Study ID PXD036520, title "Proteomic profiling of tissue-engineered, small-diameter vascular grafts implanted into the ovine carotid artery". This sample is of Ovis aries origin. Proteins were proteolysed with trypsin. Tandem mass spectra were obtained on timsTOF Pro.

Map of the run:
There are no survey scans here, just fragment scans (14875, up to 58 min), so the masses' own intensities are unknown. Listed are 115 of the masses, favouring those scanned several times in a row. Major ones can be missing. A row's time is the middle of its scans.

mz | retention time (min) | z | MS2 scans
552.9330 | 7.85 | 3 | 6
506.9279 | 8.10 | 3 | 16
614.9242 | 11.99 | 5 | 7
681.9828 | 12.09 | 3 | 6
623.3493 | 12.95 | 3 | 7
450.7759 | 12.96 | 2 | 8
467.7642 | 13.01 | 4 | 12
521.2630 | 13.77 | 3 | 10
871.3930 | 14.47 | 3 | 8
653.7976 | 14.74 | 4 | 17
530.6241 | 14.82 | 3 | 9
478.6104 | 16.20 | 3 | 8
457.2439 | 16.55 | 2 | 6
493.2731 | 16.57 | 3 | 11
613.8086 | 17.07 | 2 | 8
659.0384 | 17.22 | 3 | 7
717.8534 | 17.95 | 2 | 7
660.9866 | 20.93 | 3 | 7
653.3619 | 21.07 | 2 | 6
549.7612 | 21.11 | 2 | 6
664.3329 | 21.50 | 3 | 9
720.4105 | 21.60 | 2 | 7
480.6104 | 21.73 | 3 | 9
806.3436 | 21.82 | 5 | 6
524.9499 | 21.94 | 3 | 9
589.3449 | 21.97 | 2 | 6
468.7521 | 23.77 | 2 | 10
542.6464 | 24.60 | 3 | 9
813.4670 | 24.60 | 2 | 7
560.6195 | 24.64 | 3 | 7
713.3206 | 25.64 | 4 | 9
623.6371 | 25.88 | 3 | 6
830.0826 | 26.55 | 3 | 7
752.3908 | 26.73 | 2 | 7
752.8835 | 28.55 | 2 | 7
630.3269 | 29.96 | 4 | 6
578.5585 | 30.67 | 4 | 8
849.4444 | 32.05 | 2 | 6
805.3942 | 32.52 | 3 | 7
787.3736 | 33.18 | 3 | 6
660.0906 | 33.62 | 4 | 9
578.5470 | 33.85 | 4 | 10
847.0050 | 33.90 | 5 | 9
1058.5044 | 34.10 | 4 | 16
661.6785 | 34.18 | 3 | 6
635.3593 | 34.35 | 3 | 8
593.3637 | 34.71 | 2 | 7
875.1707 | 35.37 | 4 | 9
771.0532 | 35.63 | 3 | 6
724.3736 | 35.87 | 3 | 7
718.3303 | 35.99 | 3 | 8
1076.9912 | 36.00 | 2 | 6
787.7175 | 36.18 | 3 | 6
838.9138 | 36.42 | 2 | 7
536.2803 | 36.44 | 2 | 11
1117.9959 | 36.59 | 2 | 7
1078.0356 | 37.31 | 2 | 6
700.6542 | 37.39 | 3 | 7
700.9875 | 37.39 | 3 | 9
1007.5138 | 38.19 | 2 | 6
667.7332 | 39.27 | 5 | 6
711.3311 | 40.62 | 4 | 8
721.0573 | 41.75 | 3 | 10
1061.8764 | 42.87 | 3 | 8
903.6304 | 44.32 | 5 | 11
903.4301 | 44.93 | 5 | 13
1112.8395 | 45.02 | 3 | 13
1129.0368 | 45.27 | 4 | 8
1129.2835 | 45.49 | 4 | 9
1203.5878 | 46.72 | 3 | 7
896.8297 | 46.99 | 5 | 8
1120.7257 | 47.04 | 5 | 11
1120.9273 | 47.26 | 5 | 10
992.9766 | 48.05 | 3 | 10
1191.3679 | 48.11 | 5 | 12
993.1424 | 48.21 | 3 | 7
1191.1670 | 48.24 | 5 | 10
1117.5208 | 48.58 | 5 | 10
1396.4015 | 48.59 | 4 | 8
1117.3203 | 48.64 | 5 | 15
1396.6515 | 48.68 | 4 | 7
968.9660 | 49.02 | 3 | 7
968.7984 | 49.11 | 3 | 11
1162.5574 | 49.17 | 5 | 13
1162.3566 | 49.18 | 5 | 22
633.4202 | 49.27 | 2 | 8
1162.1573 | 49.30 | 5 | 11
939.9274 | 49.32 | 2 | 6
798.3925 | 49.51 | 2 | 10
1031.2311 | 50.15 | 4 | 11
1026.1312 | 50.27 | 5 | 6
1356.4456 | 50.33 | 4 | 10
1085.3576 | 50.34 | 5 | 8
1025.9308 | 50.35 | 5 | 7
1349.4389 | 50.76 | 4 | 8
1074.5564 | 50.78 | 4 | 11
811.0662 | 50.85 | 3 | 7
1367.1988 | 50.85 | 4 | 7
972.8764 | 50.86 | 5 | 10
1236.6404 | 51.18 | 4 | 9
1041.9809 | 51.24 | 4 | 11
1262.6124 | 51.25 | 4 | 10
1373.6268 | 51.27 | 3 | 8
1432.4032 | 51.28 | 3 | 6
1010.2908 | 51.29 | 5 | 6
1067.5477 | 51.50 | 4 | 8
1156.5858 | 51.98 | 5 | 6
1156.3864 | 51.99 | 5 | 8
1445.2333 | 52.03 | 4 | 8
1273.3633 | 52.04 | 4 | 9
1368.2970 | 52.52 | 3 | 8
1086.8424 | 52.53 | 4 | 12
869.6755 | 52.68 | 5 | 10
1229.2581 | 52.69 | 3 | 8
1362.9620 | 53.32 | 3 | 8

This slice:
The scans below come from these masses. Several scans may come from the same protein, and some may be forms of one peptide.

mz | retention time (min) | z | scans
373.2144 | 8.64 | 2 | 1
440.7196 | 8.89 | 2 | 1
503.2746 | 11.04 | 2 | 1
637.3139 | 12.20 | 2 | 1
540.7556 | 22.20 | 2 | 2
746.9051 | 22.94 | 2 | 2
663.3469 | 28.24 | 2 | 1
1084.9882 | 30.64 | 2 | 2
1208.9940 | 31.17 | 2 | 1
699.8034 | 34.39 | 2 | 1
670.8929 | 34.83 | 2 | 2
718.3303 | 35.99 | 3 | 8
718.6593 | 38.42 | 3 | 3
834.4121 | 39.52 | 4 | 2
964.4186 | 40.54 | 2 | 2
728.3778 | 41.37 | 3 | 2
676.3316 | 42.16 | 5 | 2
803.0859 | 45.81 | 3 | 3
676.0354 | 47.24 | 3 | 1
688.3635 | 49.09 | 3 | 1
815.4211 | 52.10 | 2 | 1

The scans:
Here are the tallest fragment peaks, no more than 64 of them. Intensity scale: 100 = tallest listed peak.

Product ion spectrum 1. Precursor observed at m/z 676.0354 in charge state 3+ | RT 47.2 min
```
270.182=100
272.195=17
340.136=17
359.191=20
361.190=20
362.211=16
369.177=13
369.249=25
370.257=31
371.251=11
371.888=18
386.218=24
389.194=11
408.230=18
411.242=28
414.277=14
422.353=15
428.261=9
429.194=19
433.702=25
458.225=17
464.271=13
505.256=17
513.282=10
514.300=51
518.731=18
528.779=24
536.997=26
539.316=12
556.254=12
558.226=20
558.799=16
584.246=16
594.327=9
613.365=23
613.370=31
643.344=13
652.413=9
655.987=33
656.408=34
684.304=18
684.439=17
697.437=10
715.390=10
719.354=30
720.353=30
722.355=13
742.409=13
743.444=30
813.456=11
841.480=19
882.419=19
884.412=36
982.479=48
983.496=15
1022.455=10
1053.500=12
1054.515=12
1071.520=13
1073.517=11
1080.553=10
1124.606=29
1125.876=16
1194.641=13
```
Possible identities: {"C[Pyro-carbamidomethyl]TLAEKLGGSAVISLEGKPL": "unlikely"}
From: Cofilin-1 (CFL1, Q6B7M7), if the peptide is right
Annotation: 414.28 y4, 656.41 y6, 743.44 y7, 429.19 b4, 558.23 b5, 1071.52 b11, 742.41 b15++, 340.14 b3-H2O, 982.48 b10-H2O, 1053.50 b11-H2O, 1054.52 b11-NH3

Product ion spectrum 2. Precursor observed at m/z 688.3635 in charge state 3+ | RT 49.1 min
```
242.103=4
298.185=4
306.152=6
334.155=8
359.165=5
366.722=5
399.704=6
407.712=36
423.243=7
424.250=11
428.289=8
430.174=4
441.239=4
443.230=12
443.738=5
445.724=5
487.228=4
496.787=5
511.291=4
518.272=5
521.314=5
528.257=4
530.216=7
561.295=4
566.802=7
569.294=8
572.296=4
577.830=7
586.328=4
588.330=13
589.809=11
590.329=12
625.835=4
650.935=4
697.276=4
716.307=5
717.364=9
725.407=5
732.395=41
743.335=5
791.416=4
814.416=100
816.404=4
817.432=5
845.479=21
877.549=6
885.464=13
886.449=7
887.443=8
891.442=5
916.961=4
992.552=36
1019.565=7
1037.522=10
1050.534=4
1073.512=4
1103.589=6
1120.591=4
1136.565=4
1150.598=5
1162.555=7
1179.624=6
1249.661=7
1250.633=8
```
Possible identities: {"KEDLVFIFWAPEC[Carbamidomethyl]APLK": "probable"}
From: Cofilin-1 (CFL1, Q6B7M7)
Annotation: 428.29 y4, 717.36 y6, 814.42 y7, 407.71 y7++, 443.23 y8++, 732.40 b6, 845.48 b7, 423.24 b7++, 992.55 b8, 1249.66 b10, 334.16 internal FW

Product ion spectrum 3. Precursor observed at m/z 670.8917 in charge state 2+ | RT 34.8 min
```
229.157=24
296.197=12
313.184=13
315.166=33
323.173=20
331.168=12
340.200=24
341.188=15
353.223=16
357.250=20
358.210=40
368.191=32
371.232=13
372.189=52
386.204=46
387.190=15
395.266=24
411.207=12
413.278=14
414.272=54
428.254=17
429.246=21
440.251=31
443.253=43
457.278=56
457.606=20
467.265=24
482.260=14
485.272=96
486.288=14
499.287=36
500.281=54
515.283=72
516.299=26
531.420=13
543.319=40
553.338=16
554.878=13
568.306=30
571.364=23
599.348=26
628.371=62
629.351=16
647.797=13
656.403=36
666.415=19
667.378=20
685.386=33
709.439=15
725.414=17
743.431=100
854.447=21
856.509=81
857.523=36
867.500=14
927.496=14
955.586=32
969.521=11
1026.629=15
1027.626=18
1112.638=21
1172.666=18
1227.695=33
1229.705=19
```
Possible identities: {"LGGSAVISLEGKPL": "confident"}
From: Cofilin-1 (CFL1, Q6B7M7)
Annotation: 229.16 y2, 357.25 y3, 414.27 y4, 543.32 y5, 656.40 y6, 743.43 y7, 856.51 y8, 955.59 y9, 1026.63 y10, 1227.70 y13, 315.17 b4, 386.20 b5, 485.27 b6, 685.39 b8, 1112.64 b12, 725.41 y7-H2O, 368.19 b5-H2O, 467.27 b6-H2O, 667.38 b8-H2O, 358.21 a5, 457.28 a6, 371.23 internal SAVI, 387.19 internal SLEG, 413.28 internal VISL, 443.25 internal ISLE, 1027.63 y10 M+1

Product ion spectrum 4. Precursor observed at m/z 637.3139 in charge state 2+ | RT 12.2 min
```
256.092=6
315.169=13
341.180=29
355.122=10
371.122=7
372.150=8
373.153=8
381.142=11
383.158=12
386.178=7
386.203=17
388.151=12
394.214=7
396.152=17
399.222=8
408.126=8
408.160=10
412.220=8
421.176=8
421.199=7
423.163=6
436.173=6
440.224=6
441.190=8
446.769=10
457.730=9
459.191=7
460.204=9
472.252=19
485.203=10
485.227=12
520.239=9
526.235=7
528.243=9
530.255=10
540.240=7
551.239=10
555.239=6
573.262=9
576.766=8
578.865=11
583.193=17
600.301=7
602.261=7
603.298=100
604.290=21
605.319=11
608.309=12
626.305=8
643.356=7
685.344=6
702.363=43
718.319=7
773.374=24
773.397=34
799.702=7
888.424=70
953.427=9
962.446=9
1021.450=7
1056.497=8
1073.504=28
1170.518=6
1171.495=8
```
Possible identities: {"LSNADAVMNNPK": "confident"}
From: Hemoglobin subunit beta (HBB, P02075) (or a close relative)
Annotation: 472.25 y4, 603.30 y5, 702.36 y6, 773.40 y7, 888.42 y8, 1073.50 y10, 315.17 b3, 386.20 b4, 341.18 y3-NH3, 555.24 b6-NH3, 372.15 internal NADA

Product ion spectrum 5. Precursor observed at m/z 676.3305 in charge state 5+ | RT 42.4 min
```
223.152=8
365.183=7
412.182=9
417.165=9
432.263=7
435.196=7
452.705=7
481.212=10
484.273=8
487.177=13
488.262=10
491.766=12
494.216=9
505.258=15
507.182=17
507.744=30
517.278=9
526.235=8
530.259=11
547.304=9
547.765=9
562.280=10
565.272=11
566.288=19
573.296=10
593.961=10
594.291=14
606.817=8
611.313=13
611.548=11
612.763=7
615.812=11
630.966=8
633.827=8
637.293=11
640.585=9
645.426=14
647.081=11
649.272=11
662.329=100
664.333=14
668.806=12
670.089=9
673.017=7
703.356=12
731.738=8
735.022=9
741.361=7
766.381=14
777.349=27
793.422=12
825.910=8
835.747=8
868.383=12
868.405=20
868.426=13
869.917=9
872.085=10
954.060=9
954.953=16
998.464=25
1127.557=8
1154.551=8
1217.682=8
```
Possible identities: {"[Carbamyl]-HLDDLKGTFAQLSELHC[Carbamidomethyl]DKLHVDPENFR": "unlikely"}
From: Hemoglobin subunit beta (HBB, P02075) (or a close relative), if the peptide is right
Annotation: 565.27 y4, 662.33 y5, 777.35 y6, 593.96 y14+++, 954.95 y15++, 998.46 y16++, 1154.55 y19++, 637.29 b5, 562.28 b10-H2O++, 594.29 y14+++ M+1

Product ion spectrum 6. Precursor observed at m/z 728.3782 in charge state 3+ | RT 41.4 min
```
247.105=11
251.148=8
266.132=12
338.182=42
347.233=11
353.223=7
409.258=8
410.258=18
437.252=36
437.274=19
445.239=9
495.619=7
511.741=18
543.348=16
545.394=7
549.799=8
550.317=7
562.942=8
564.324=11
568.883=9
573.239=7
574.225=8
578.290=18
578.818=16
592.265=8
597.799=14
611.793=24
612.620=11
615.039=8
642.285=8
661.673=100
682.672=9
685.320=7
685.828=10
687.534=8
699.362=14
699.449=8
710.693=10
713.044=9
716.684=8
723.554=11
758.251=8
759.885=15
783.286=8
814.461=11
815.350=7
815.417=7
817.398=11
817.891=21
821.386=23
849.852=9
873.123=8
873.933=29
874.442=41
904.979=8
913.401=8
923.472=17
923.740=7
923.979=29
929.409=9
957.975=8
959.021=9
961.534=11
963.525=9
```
Possible identities: {"SLHVLDTFDGHFDGVPVISK": "confident"}
From: Inter-alpha-trypsin inhibitor heavy chain H2 (JEQ12_004112, A0A835ZW28)
Annotation: 347.23 y3, 543.35 y5, 699.45 y7, 814.46 y8, 961.53 y9, 549.80 y10++, 759.89 y14++, 817.40 y15++, 873.93 y16++, 923.47 y17++, 661.67 y18+++, 699.36 y19+++, 338.18 b3, 437.25 b4, 611.79 b11++, 685.32 b12++, 409.26 a4, 685.83 b12++ M+1, 874.44 y16++ M+1, 923.98 y17++ M+1

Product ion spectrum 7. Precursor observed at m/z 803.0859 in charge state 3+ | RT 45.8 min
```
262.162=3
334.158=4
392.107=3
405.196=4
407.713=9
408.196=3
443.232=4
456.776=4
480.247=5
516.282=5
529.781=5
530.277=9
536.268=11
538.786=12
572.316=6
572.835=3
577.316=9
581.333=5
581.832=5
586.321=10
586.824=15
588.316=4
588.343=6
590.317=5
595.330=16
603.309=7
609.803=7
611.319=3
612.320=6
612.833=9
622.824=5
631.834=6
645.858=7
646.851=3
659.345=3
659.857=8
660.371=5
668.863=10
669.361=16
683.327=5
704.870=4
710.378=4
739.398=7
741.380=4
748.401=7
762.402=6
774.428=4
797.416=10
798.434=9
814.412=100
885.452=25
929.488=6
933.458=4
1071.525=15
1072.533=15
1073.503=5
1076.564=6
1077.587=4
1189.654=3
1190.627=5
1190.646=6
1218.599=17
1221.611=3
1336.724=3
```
Against scan 2, this peptide measures about 344.17 Da heavier. Recurring here: scan 2's y7, y7++ and y8++. Moved by the same mass, divided by the ion's charge: scan 2's b6 to 1076.56 (b9 here), b7 to 1189.65 (b10 here), b7++ to 595.33 (b10++ here), b8 to 1336.72 (b11 here).
Possible identities: {"ESKKEDLVFIFWAPEC[Carbamidomethyl]APLK": "probable"}
From: Cofilin-1 (CFL1, Q6B7M7)
Annotation: 588.32 y5, 814.41 y7, 407.71 y7++, 885.45 y8, 443.23 y8++, 1071.53 y9, 536.27 y9++, 1218.60 y10, 609.80 y10++, 929.49 b8, 1076.56 b9, 538.79 b9++, 1189.65 b10, 595.33 b10++, 1336.72 b11, 668.86 b11++, 797.42 b13++, 529.78 b9-H2O++, 530.28 b9-NH3++, 586.32 b10-H2O++, 586.82 b10-NH3++, 659.86 b11-H2O++, 334.16 internal FW, 405.20 internal FWA, 1072.53 y9 M+1

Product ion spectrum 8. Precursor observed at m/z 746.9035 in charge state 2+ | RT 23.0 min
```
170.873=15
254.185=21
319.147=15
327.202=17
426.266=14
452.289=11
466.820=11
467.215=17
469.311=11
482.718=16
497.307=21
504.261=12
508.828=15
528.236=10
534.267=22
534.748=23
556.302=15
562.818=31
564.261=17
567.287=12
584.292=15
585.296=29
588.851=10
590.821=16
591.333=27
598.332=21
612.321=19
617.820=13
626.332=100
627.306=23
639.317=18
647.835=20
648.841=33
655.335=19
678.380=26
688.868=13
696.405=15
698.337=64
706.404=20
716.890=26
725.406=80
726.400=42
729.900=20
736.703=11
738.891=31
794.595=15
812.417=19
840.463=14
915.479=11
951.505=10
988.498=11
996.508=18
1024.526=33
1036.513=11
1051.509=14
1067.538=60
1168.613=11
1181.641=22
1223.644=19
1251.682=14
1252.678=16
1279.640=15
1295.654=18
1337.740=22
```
Possible identities: {"VVAGVANALAHK[Carbamyl]YH": "probable"}
From: Hemoglobin subunit beta (HBB, P02075) (or a close relative)
Annotation: 627.31 y4, 698.34 y5, 996.51 y8, 1067.54 y9, 534.27 y9++, 1223.64 y11, 612.32 y11++, 647.84 y12++, 327.20 b4, 426.27 b5, 497.31 b6, 1337.74 b13, 639.32 y12-NH3++, 688.87 y13-NH3++, 469.31 a6

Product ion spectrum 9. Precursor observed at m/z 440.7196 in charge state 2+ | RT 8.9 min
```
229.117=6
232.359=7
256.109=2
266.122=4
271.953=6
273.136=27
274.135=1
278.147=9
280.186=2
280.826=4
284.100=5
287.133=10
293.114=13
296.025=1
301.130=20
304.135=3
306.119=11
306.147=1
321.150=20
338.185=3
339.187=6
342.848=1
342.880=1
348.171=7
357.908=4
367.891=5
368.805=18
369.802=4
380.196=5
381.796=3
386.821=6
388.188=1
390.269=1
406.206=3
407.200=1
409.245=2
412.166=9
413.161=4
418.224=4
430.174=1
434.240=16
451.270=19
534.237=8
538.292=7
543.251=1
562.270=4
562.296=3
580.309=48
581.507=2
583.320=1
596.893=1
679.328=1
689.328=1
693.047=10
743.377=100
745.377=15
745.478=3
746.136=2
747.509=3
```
Possible identities: {"HYNATFK": "possible"}
From: Nicotinamide N-methyltransferase-like (JEQ12_005936, A0A835ZSP6), if the peptide is right
Annotation: 580.31 y5, 743.38 y6, 301.13 b2, 562.30 y5-H2O, 273.14 a2, 287.13 internal NAT

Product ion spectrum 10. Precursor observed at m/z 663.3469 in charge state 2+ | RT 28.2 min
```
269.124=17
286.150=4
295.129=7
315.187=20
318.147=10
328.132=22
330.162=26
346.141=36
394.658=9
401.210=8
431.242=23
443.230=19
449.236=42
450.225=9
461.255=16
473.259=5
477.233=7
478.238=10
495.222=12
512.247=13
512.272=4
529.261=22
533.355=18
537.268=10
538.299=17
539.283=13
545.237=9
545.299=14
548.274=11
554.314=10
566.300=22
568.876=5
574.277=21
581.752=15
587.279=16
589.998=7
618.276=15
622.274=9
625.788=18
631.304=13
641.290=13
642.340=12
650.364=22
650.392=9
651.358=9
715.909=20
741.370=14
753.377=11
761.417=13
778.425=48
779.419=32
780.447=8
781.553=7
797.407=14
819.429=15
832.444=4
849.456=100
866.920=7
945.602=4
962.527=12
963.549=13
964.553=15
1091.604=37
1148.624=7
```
Possible identities: {"FSELAQIYAQR": "confident"}
From: Nitrilase family member 2 (NIT2, A0AC11APT8)
Annotation: 537.27 y4, 650.36 y5, 778.43 y6, 849.46 y7, 962.53 y8, 1091.60 y9, 477.23 b4, 548.27 b5, 286.15 y2-NH3, 832.44 y7-NH3, 473.26 y8-NH3++, 346.14 b3-H2O

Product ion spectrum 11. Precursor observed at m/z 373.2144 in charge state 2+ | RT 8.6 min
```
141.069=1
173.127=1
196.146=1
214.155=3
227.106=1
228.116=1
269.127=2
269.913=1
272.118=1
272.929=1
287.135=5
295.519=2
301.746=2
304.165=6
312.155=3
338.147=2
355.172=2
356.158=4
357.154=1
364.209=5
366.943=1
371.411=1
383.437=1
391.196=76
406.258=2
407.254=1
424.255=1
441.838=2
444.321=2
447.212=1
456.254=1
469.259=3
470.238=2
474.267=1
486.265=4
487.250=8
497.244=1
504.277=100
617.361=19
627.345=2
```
Possible identities: {"AVALSER": "probable"}
From: Uncharacterized protein (JEQ12_002561, A0A6P3EJ21)
Annotation: 304.17 y2, 391.20 y3, 504.28 y4, 287.14 y2-NH3, 486.27 y4-H2O, 487.25 y4-NH3, 424.26 b5-H2O, 214.16 a3, 364.21 precursor-H2O++

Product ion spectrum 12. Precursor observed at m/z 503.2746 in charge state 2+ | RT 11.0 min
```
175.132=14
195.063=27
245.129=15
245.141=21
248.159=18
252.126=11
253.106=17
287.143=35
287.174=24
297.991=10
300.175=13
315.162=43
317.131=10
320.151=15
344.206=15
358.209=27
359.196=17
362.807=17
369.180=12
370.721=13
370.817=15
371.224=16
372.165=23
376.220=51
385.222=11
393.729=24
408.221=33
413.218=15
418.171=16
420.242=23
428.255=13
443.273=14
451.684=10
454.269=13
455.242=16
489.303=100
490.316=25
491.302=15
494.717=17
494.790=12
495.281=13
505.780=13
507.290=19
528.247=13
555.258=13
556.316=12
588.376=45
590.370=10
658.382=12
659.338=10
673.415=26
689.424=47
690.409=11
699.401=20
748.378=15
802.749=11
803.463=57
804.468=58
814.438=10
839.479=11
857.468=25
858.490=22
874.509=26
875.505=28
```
Possible identities: {"MANTVIQTK": "confident"}
From: Inter-alpha-trypsin inhibitor heavy chain H2 (JEQ12_004112, A0A835ZW28)
Annotation: 248.16 y2, 376.22 y3, 489.30 y4, 588.38 y5, 689.42 y6, 803.46 y7, 874.51 y8, 317.13 b3, 418.17 b4, 358.21 y3-H2O, 359.20 y3-NH3, 857.47 y8-NH3, 428.26 internal NTVI, 804.47 y7 M+1, 875.51 y8 M+1

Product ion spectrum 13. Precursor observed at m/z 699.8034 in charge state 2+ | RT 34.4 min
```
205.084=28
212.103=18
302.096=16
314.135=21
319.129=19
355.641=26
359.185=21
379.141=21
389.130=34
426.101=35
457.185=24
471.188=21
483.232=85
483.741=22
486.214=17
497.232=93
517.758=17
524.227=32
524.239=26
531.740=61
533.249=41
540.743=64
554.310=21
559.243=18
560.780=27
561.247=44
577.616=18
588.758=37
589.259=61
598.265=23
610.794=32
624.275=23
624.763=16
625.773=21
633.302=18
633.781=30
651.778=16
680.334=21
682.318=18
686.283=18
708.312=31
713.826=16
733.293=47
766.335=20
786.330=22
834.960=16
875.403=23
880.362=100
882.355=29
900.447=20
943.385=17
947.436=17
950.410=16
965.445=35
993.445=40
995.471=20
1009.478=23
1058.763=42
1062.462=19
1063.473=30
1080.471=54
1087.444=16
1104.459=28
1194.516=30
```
Possible identities: {"FFEHFGDLSNAD": "confident"}
From: Hemoglobin subunit beta (HBB, P02075) (or a close relative)
Annotation: 205.08 y2, 319.13 y3, 1104.46 y10, 561.25 b4, 708.31 b5, 880.36 b7, 993.45 b8, 497.23 b8++, 1080.47 b9, 540.74 b9++, 1194.52 b10, 302.10 y3-NH3, 389.13 y4-NH3, 1087.44 y10-NH3, 1062.46 b9-H2O, 531.74 b9-H2O++, 588.76 b10-H2O++, 589.26 b10-NH3++, 624.28 b11-H2O++, 624.76 b11-NH3++, 533.25 a4, 965.45 a8, 457.19 internal HFGD

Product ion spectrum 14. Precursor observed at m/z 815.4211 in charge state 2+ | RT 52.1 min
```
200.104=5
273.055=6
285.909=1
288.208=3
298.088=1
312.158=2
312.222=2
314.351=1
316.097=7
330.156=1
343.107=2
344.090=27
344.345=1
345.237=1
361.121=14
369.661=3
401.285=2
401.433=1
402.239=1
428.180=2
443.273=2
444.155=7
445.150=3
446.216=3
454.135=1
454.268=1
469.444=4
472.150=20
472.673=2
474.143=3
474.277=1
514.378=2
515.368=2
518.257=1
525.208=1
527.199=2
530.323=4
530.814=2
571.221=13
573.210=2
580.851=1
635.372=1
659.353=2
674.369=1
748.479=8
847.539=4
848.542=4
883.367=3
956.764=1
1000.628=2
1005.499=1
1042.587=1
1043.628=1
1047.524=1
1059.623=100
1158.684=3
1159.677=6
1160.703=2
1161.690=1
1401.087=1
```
Possible identities: {"C[Pyro-carbamidomethyl]EAQVPDVSFLLLR": "likely"}
From: Ig-like domain-containing protein (JEQ12_005802, A0A836CZR9), if the peptide is right
Annotation: 288.21 y2, 401.29 y3, 514.38 y4, 748.48 y6, 847.54 y7, 1059.62 y9, 530.32 y9++, 1158.68 y10, 273.06 b2, 344.09 b3, 472.15 b4, 571.22 b5, 1042.59 y9-NH3, 635.37 y11-NH3++, 454.14 b4-H2O, 316.10 a3, 444.16 a4, 200.10 internal AQ, 312.16 internal VPD

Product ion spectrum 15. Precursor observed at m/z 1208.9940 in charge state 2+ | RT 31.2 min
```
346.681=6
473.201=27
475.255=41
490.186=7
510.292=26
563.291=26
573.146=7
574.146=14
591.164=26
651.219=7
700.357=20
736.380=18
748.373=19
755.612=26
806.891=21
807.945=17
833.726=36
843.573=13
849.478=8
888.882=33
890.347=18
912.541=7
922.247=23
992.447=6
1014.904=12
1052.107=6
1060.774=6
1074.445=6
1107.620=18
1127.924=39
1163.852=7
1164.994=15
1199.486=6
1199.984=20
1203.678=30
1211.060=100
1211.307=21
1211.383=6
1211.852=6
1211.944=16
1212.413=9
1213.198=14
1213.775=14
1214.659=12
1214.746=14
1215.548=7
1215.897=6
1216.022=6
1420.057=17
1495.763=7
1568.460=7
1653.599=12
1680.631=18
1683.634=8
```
Possible identities: unassigned

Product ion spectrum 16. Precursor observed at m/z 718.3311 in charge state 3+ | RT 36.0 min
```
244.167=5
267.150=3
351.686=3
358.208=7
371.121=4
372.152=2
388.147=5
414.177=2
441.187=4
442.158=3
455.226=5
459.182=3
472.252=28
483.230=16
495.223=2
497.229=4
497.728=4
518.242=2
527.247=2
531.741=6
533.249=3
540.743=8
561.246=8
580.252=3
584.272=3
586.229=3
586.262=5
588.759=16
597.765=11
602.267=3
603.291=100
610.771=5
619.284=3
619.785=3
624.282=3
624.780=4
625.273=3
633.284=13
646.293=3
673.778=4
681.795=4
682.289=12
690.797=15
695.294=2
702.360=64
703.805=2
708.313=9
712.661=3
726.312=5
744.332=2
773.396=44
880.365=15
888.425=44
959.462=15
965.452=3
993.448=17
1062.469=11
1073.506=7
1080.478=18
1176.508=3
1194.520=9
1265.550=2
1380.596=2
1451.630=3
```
Compared with scan 13, the neutral mass is about 754.38 Da heavier. Shared peaks include that scan's b4, b5, b7, b8, b8++, b9, b9++ and b10. Moved by the same mass: that scan's y2 to 959.46 (y9 here), y3 to 1073.51 (y10 here).
Possible identities: {"FFEHFGDLSNADAVMNNPK": "confident"}
From: Hemoglobin subunit beta (HBB, P02075) (or a close relative)
Annotation: 244.17 y2, 358.21 y3, 472.25 y4, 603.29 y5, 702.36 y6, 351.69 y6++, 773.40 y7, 888.43 y8, 959.46 y9, 1073.51 y10, 561.25 b4, 708.31 b5, 880.37 b7, 993.45 b8, 497.23 b8++, 1080.48 b9, 540.74 b9++, 1194.52 b10, 597.77 b10++, 1265.55 b11, 633.28 b11++, 1380.60 b12, 690.80 b12++, 1451.63 b13, 726.31 b13++, 455.23 y4-NH3, 586.26 y5-NH3, 1062.47 b9-H2O, 531.74 b9-H2O++, 1176.51 b10-H2O, 588.76 b10-H2O++, 624.28 b11-H2O++, 681.80 b12-H2O++, 682.29 b12-NH3++, 267.15 a2, 533.25 a4, 965.45 a8, 712.66 precursor-NH3+++, 372.15 internal NADA, 388.15 internal SNAD, 414.18 internal FEH, 497.73 b8++ M+1, 624.78 b11-H2O++ M+1

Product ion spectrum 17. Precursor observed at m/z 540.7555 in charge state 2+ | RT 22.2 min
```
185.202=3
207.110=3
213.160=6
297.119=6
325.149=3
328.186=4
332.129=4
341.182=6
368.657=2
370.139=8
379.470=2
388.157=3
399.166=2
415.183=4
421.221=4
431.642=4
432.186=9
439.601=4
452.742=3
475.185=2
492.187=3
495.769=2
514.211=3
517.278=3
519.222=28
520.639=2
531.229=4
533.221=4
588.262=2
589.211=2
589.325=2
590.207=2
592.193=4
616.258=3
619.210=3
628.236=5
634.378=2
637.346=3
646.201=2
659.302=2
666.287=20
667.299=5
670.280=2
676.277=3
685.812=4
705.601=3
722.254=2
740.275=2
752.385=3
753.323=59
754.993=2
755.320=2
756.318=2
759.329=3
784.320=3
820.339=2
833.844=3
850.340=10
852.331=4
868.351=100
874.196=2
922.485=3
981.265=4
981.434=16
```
Possible identities: {"VLDSFSN[Ammonia-loss]GMK": "likely"}
From: Hemoglobin subunit beta (HBB, P02075) (or a close relative), if the peptide is right
Annotation: 432.19 y4, 519.22 y5, 666.29 y6, 753.32 y7, 868.35 y8, 981.43 y9, 213.16 b2, 328.19 b3, 850.34 y8-H2O

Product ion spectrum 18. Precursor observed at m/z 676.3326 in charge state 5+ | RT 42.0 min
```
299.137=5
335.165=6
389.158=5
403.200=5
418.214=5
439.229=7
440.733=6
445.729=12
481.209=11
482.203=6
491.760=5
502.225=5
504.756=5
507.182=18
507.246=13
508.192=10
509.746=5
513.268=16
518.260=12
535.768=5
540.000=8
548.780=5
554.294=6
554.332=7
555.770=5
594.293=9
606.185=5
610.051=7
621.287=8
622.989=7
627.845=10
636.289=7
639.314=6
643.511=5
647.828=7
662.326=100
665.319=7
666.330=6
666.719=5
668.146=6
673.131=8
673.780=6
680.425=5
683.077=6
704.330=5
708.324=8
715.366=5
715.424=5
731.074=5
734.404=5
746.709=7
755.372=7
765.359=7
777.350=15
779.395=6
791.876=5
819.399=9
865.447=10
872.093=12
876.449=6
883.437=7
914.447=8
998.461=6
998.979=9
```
Possible identities: no reliable match

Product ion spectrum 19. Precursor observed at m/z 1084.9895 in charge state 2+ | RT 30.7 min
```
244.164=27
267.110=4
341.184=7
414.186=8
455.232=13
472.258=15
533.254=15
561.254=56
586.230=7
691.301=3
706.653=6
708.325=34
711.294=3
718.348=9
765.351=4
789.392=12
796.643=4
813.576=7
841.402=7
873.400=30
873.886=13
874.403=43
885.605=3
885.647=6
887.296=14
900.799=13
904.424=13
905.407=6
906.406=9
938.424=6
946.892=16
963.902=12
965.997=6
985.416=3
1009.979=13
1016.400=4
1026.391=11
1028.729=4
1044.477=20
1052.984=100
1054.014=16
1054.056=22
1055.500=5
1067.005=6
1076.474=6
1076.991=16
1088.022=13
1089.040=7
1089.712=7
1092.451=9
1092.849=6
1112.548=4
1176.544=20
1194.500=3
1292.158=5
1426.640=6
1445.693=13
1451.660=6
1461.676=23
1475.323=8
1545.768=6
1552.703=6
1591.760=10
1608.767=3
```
Relative to scan 16, the neutral mass is about 15.99 Da heavier. The peaks in common include scan 16's b4, b5, b10, b13, y2 and y4. Shifted by that mass: that scan's y6 to 718.35, y7 to 789.39, y8 to 904.42.
Possible identities: {"FFEHFGDLSNADAVM[Oxidation]NNPK": "confident"}
From: Hemoglobin subunit beta (HBB, P02075) (or a close relative)
Annotation: 244.16 y2, 472.26 y4, 718.35 y6, 789.39 y7, 904.42 y8, 1176.54 y11, 1461.68 y14, 1608.77 y15, 873.40 y16++, 561.25 b4, 708.33 b5, 765.35 b6, 1194.50 b10, 1451.66 b13, 906.41 b16++, 341.18 y3-NH3, 455.23 y4-NH3, 1112.55 y11-CH4SO, 841.40 y16-CH4SO++, 533.25 a4, 1076.47 precursor-NH3++

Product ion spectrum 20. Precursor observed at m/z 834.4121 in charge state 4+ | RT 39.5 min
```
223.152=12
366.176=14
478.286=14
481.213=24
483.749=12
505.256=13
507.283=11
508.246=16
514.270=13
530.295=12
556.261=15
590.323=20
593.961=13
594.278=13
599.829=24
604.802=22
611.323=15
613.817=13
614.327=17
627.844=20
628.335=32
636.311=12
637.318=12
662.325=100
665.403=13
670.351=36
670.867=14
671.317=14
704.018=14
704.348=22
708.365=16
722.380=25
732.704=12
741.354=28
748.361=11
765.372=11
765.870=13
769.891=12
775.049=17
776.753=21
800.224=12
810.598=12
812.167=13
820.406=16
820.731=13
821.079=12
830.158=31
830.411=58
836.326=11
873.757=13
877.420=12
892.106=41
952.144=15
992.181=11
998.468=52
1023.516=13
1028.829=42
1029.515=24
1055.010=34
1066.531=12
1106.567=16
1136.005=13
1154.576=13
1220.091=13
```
Possible identities: {"HLDDLKGTFAQLSELHC[Carbamidomethyl]DKLHVDPENFR": "confident"}
From: Hemoglobin subunit beta (HBB, P02075) (or a close relative)
Annotation: 662.33 y5, 556.26 y13+++, 593.96 y14+++, 998.47 y16++, 1055.01 y17++, 952.14 y24+++, 1028.83 y26+++, 1066.53 y27+++, 366.18 b3, 722.38 b6, 514.27 b9++, 613.82 b11++, 670.35 b12++, 820.41 b21+++, 505.26 b9-H2O++, 604.80 b11-H2O++, 223.15 a2, 830.16 precursor-NH3++++, 830.41 precursor-NH3++++ M+1

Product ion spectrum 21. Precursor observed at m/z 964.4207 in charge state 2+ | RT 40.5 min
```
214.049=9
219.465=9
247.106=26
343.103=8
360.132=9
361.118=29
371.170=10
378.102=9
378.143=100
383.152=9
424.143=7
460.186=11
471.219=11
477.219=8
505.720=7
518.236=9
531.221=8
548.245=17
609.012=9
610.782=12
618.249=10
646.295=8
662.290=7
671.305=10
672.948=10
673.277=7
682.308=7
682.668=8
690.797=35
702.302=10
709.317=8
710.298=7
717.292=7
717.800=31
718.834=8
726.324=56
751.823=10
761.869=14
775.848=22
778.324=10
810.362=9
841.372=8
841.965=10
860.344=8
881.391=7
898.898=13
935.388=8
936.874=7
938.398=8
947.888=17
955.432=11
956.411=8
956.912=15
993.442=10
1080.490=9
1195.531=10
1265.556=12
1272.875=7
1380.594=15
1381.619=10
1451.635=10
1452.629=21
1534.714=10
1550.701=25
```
Against scan 16, this peptide measures about 225.14 Da lighter. Recurring here: scan 16's b8, b9, b11, b12, b12++, b13 and b13++. Moved by the same mass: that scan's y4 to 247.11 (y2 here), y5 to 378.14 (y3 here), y6 to 477.22 (y4 here), y7 to 548.25 (y5 here).
Possible identities: {"FFEHFGDLSNADAVMNN": "probable"}
From: Hemoglobin subunit beta (HBB, P02075) (or a close relative)
Annotation: 247.11 y2, 378.14 y3, 477.22 y4, 548.25 y5, 935.39 y9, 993.44 b8, 1080.49 b9, 1265.56 b11, 1380.59 b12, 690.80 b12++, 1451.64 b13, 726.32 b13++, 1550.70 b14, 775.85 b14++, 841.37 b15++, 360.13 y3-H2O, 361.12 y3-NH3, 460.19 y4-NH3, 531.22 y5-NH3, 717.29 y7-NH3, 717.80 b13-NH3++

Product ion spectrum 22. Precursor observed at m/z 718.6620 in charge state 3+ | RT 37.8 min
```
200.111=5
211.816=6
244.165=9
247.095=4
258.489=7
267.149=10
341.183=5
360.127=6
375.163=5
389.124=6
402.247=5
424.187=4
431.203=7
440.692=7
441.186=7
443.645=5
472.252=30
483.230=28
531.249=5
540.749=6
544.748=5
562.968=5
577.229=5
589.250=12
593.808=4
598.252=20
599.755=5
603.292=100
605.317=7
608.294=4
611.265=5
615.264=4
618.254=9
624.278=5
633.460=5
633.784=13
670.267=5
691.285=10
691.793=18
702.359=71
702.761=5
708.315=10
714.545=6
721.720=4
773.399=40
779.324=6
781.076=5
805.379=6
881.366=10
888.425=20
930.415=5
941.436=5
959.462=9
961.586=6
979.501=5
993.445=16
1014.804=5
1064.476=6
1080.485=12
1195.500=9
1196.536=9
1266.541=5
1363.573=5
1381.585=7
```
Relative to scan 16, the neutral mass is about 0.99 Da heavier. Shared peaks include that scan's b9++, y2, y4, y5, y6, y7, y8 and y9. Shifted by that mass, divided by the ion's charge: scan 16's b10 to 1195.50, b10++ to 598.25, b11 to 1266.54, b11++ to 633.78, b12 to 1381.59.
Possible identities: {"FFEHFGDLSN[Deamidated]ADAVMNNPK": "confident"}
From: Hemoglobin subunit beta (HBB, P02075) (or a close relative)
Annotation: 244.17 y2, 472.25 y4, 603.29 y5, 702.36 y6, 773.40 y7, 888.43 y8, 959.46 y9, 930.42 y17++, 424.19 b3, 708.32 b5, 440.69 b7++, 993.45 b8, 1080.49 b9, 540.75 b9++, 1195.50 b10, 598.25 b10++, 1266.54 b11, 633.78 b11++, 1381.59 b12, 691.29 b12++, 341.18 y3-NH3, 589.25 b10-H2O++, 1363.57 b12-H2O, 267.15 a2

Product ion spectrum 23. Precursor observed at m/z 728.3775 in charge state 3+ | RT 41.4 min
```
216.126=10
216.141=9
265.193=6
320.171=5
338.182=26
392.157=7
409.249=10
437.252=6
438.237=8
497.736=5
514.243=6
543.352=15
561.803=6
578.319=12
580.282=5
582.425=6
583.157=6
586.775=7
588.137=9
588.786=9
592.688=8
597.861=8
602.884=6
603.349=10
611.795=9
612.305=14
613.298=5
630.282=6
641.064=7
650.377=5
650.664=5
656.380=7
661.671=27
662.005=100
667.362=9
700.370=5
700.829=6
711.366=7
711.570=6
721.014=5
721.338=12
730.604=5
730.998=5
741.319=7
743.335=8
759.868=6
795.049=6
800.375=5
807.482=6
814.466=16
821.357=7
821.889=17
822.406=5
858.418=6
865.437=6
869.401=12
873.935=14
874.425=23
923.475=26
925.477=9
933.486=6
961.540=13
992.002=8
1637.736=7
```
The same precursor as scan 6 and at about the same time. The peaks in common include scan 6's b4, b11++, y5, y8, y9, y16++, y17++ and y18+++.
Possible identities: {"SLHVLDTFDGHFDGVPVISK": "probable"}
From: Inter-alpha-trypsin inhibitor heavy chain H2 (JEQ12_004112, A0A835ZW28)
Annotation: 543.35 y5, 814.47 y8, 961.54 y9, 578.32 y11++, 873.94 y16++, 923.48 y17++, 992.00 y18++, 661.67 y18+++, 338.18 b3, 437.25 b4, 611.80 b11++, 869.40 b16++, 865.44 y16-NH3++, 320.17 b3-H2O

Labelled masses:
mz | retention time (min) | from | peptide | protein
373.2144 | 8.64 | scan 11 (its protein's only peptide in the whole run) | AVALSER | Uncharacterized protein (A0A6P3EJ21) (rests on one peptide)
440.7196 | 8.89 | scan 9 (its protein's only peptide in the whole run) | HYNATFK (only a guess) | Nicotinamide N-methyltransferase-like (A0A835ZSP6), if the peptide is right (rests on one peptide)
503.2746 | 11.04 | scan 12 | MANTVIQTK | Inter-alpha-trypsin inhibitor heavy chain H2 (A0A835ZW28)
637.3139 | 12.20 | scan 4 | LSNADAVMNNPK | HBB (or a close relative)
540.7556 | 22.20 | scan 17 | VLDSFSN[Ammonia-loss]GMK (uncertain) | HBB (or a close relative), if the peptide is right
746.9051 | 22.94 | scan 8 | VVAGVANALAHK[Carbamyl]YH | HBB (or a close relative)
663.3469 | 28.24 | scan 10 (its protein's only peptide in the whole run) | FSELAQIYAQR | NIT2 (rests on one peptide)
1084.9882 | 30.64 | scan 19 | FFEHFGDLSNADAVM[Oxidation]NNPK | HBB (or a close relative)
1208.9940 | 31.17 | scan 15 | unassigned | -
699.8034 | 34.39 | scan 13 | FFEHFGDLSNAD | HBB (or a close relative)
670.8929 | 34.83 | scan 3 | LGGSAVISLEGKPL | CFL1
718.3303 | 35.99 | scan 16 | FFEHFGDLSNADAVMNNPK | HBB (or a close relative)
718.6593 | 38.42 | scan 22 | FFEHFGDLSN[Deamidated]ADAVMNNPK | HBB (or a close relative)
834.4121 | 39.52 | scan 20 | HLDDLKGTFAQLSELHC[Carbamidomethyl]DKLHVDPENFR | HBB (or a close relative)
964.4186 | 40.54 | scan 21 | FFEHFGDLSNADAVMNN | HBB (or a close relative)
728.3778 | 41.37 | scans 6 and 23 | SLHVLDTFDGHFDGVPVISK | Inter-alpha-trypsin inhibitor heavy chain H2 (A0A835ZW28)
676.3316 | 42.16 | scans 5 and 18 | [Carbamyl]-HLDDLKGTFAQLSELHC[Carbamidomethyl]DKLHVDPENFR (only a guess) | HBB (or a close relative), if the peptide is right
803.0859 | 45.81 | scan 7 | ESKKEDLVFIFWAPEC[Carbamidomethyl]APLK | CFL1
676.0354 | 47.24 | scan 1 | C[Pyro-carbamidomethyl]TLAEKLGGSAVISLEGKPL (only a guess) | CFL1, if the peptide is right
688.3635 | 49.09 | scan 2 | KEDLVFIFWAPEC[Carbamidomethyl]APLK | CFL1
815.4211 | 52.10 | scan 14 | C[Pyro-carbamidomethyl]EAQVPDVSFLLLR (uncertain) | Ig-like domain-containing protein (A0A836CZR9), if the peptide is right

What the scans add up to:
- Scans 2, 3 and 7: 3 peptides of Cofilin-1 (CFL1, Q6B7M7). These scans cover residues 93-112 and 153-166 of its 166 residues. Scan 1 may belong here too.
- Scans 4, 8, 13, 16, 19, 20, 21 and 22: 6 peptides of Hemoglobin subunit beta (HBB, P02075). These scans cover residues 40-58, 76-103 and 132-145 of its 145 residues. 1 of the peptides could also come from a close relative. Scans 5 and 17 may belong here too.
- Scans 6, 12 and 23: 2 peptides of Inter-alpha-trypsin inhibitor heavy chain H2 (JEQ12_004112, A0A835ZW28). These scans cover residues 85-93 and 223-242 of its 946 residues.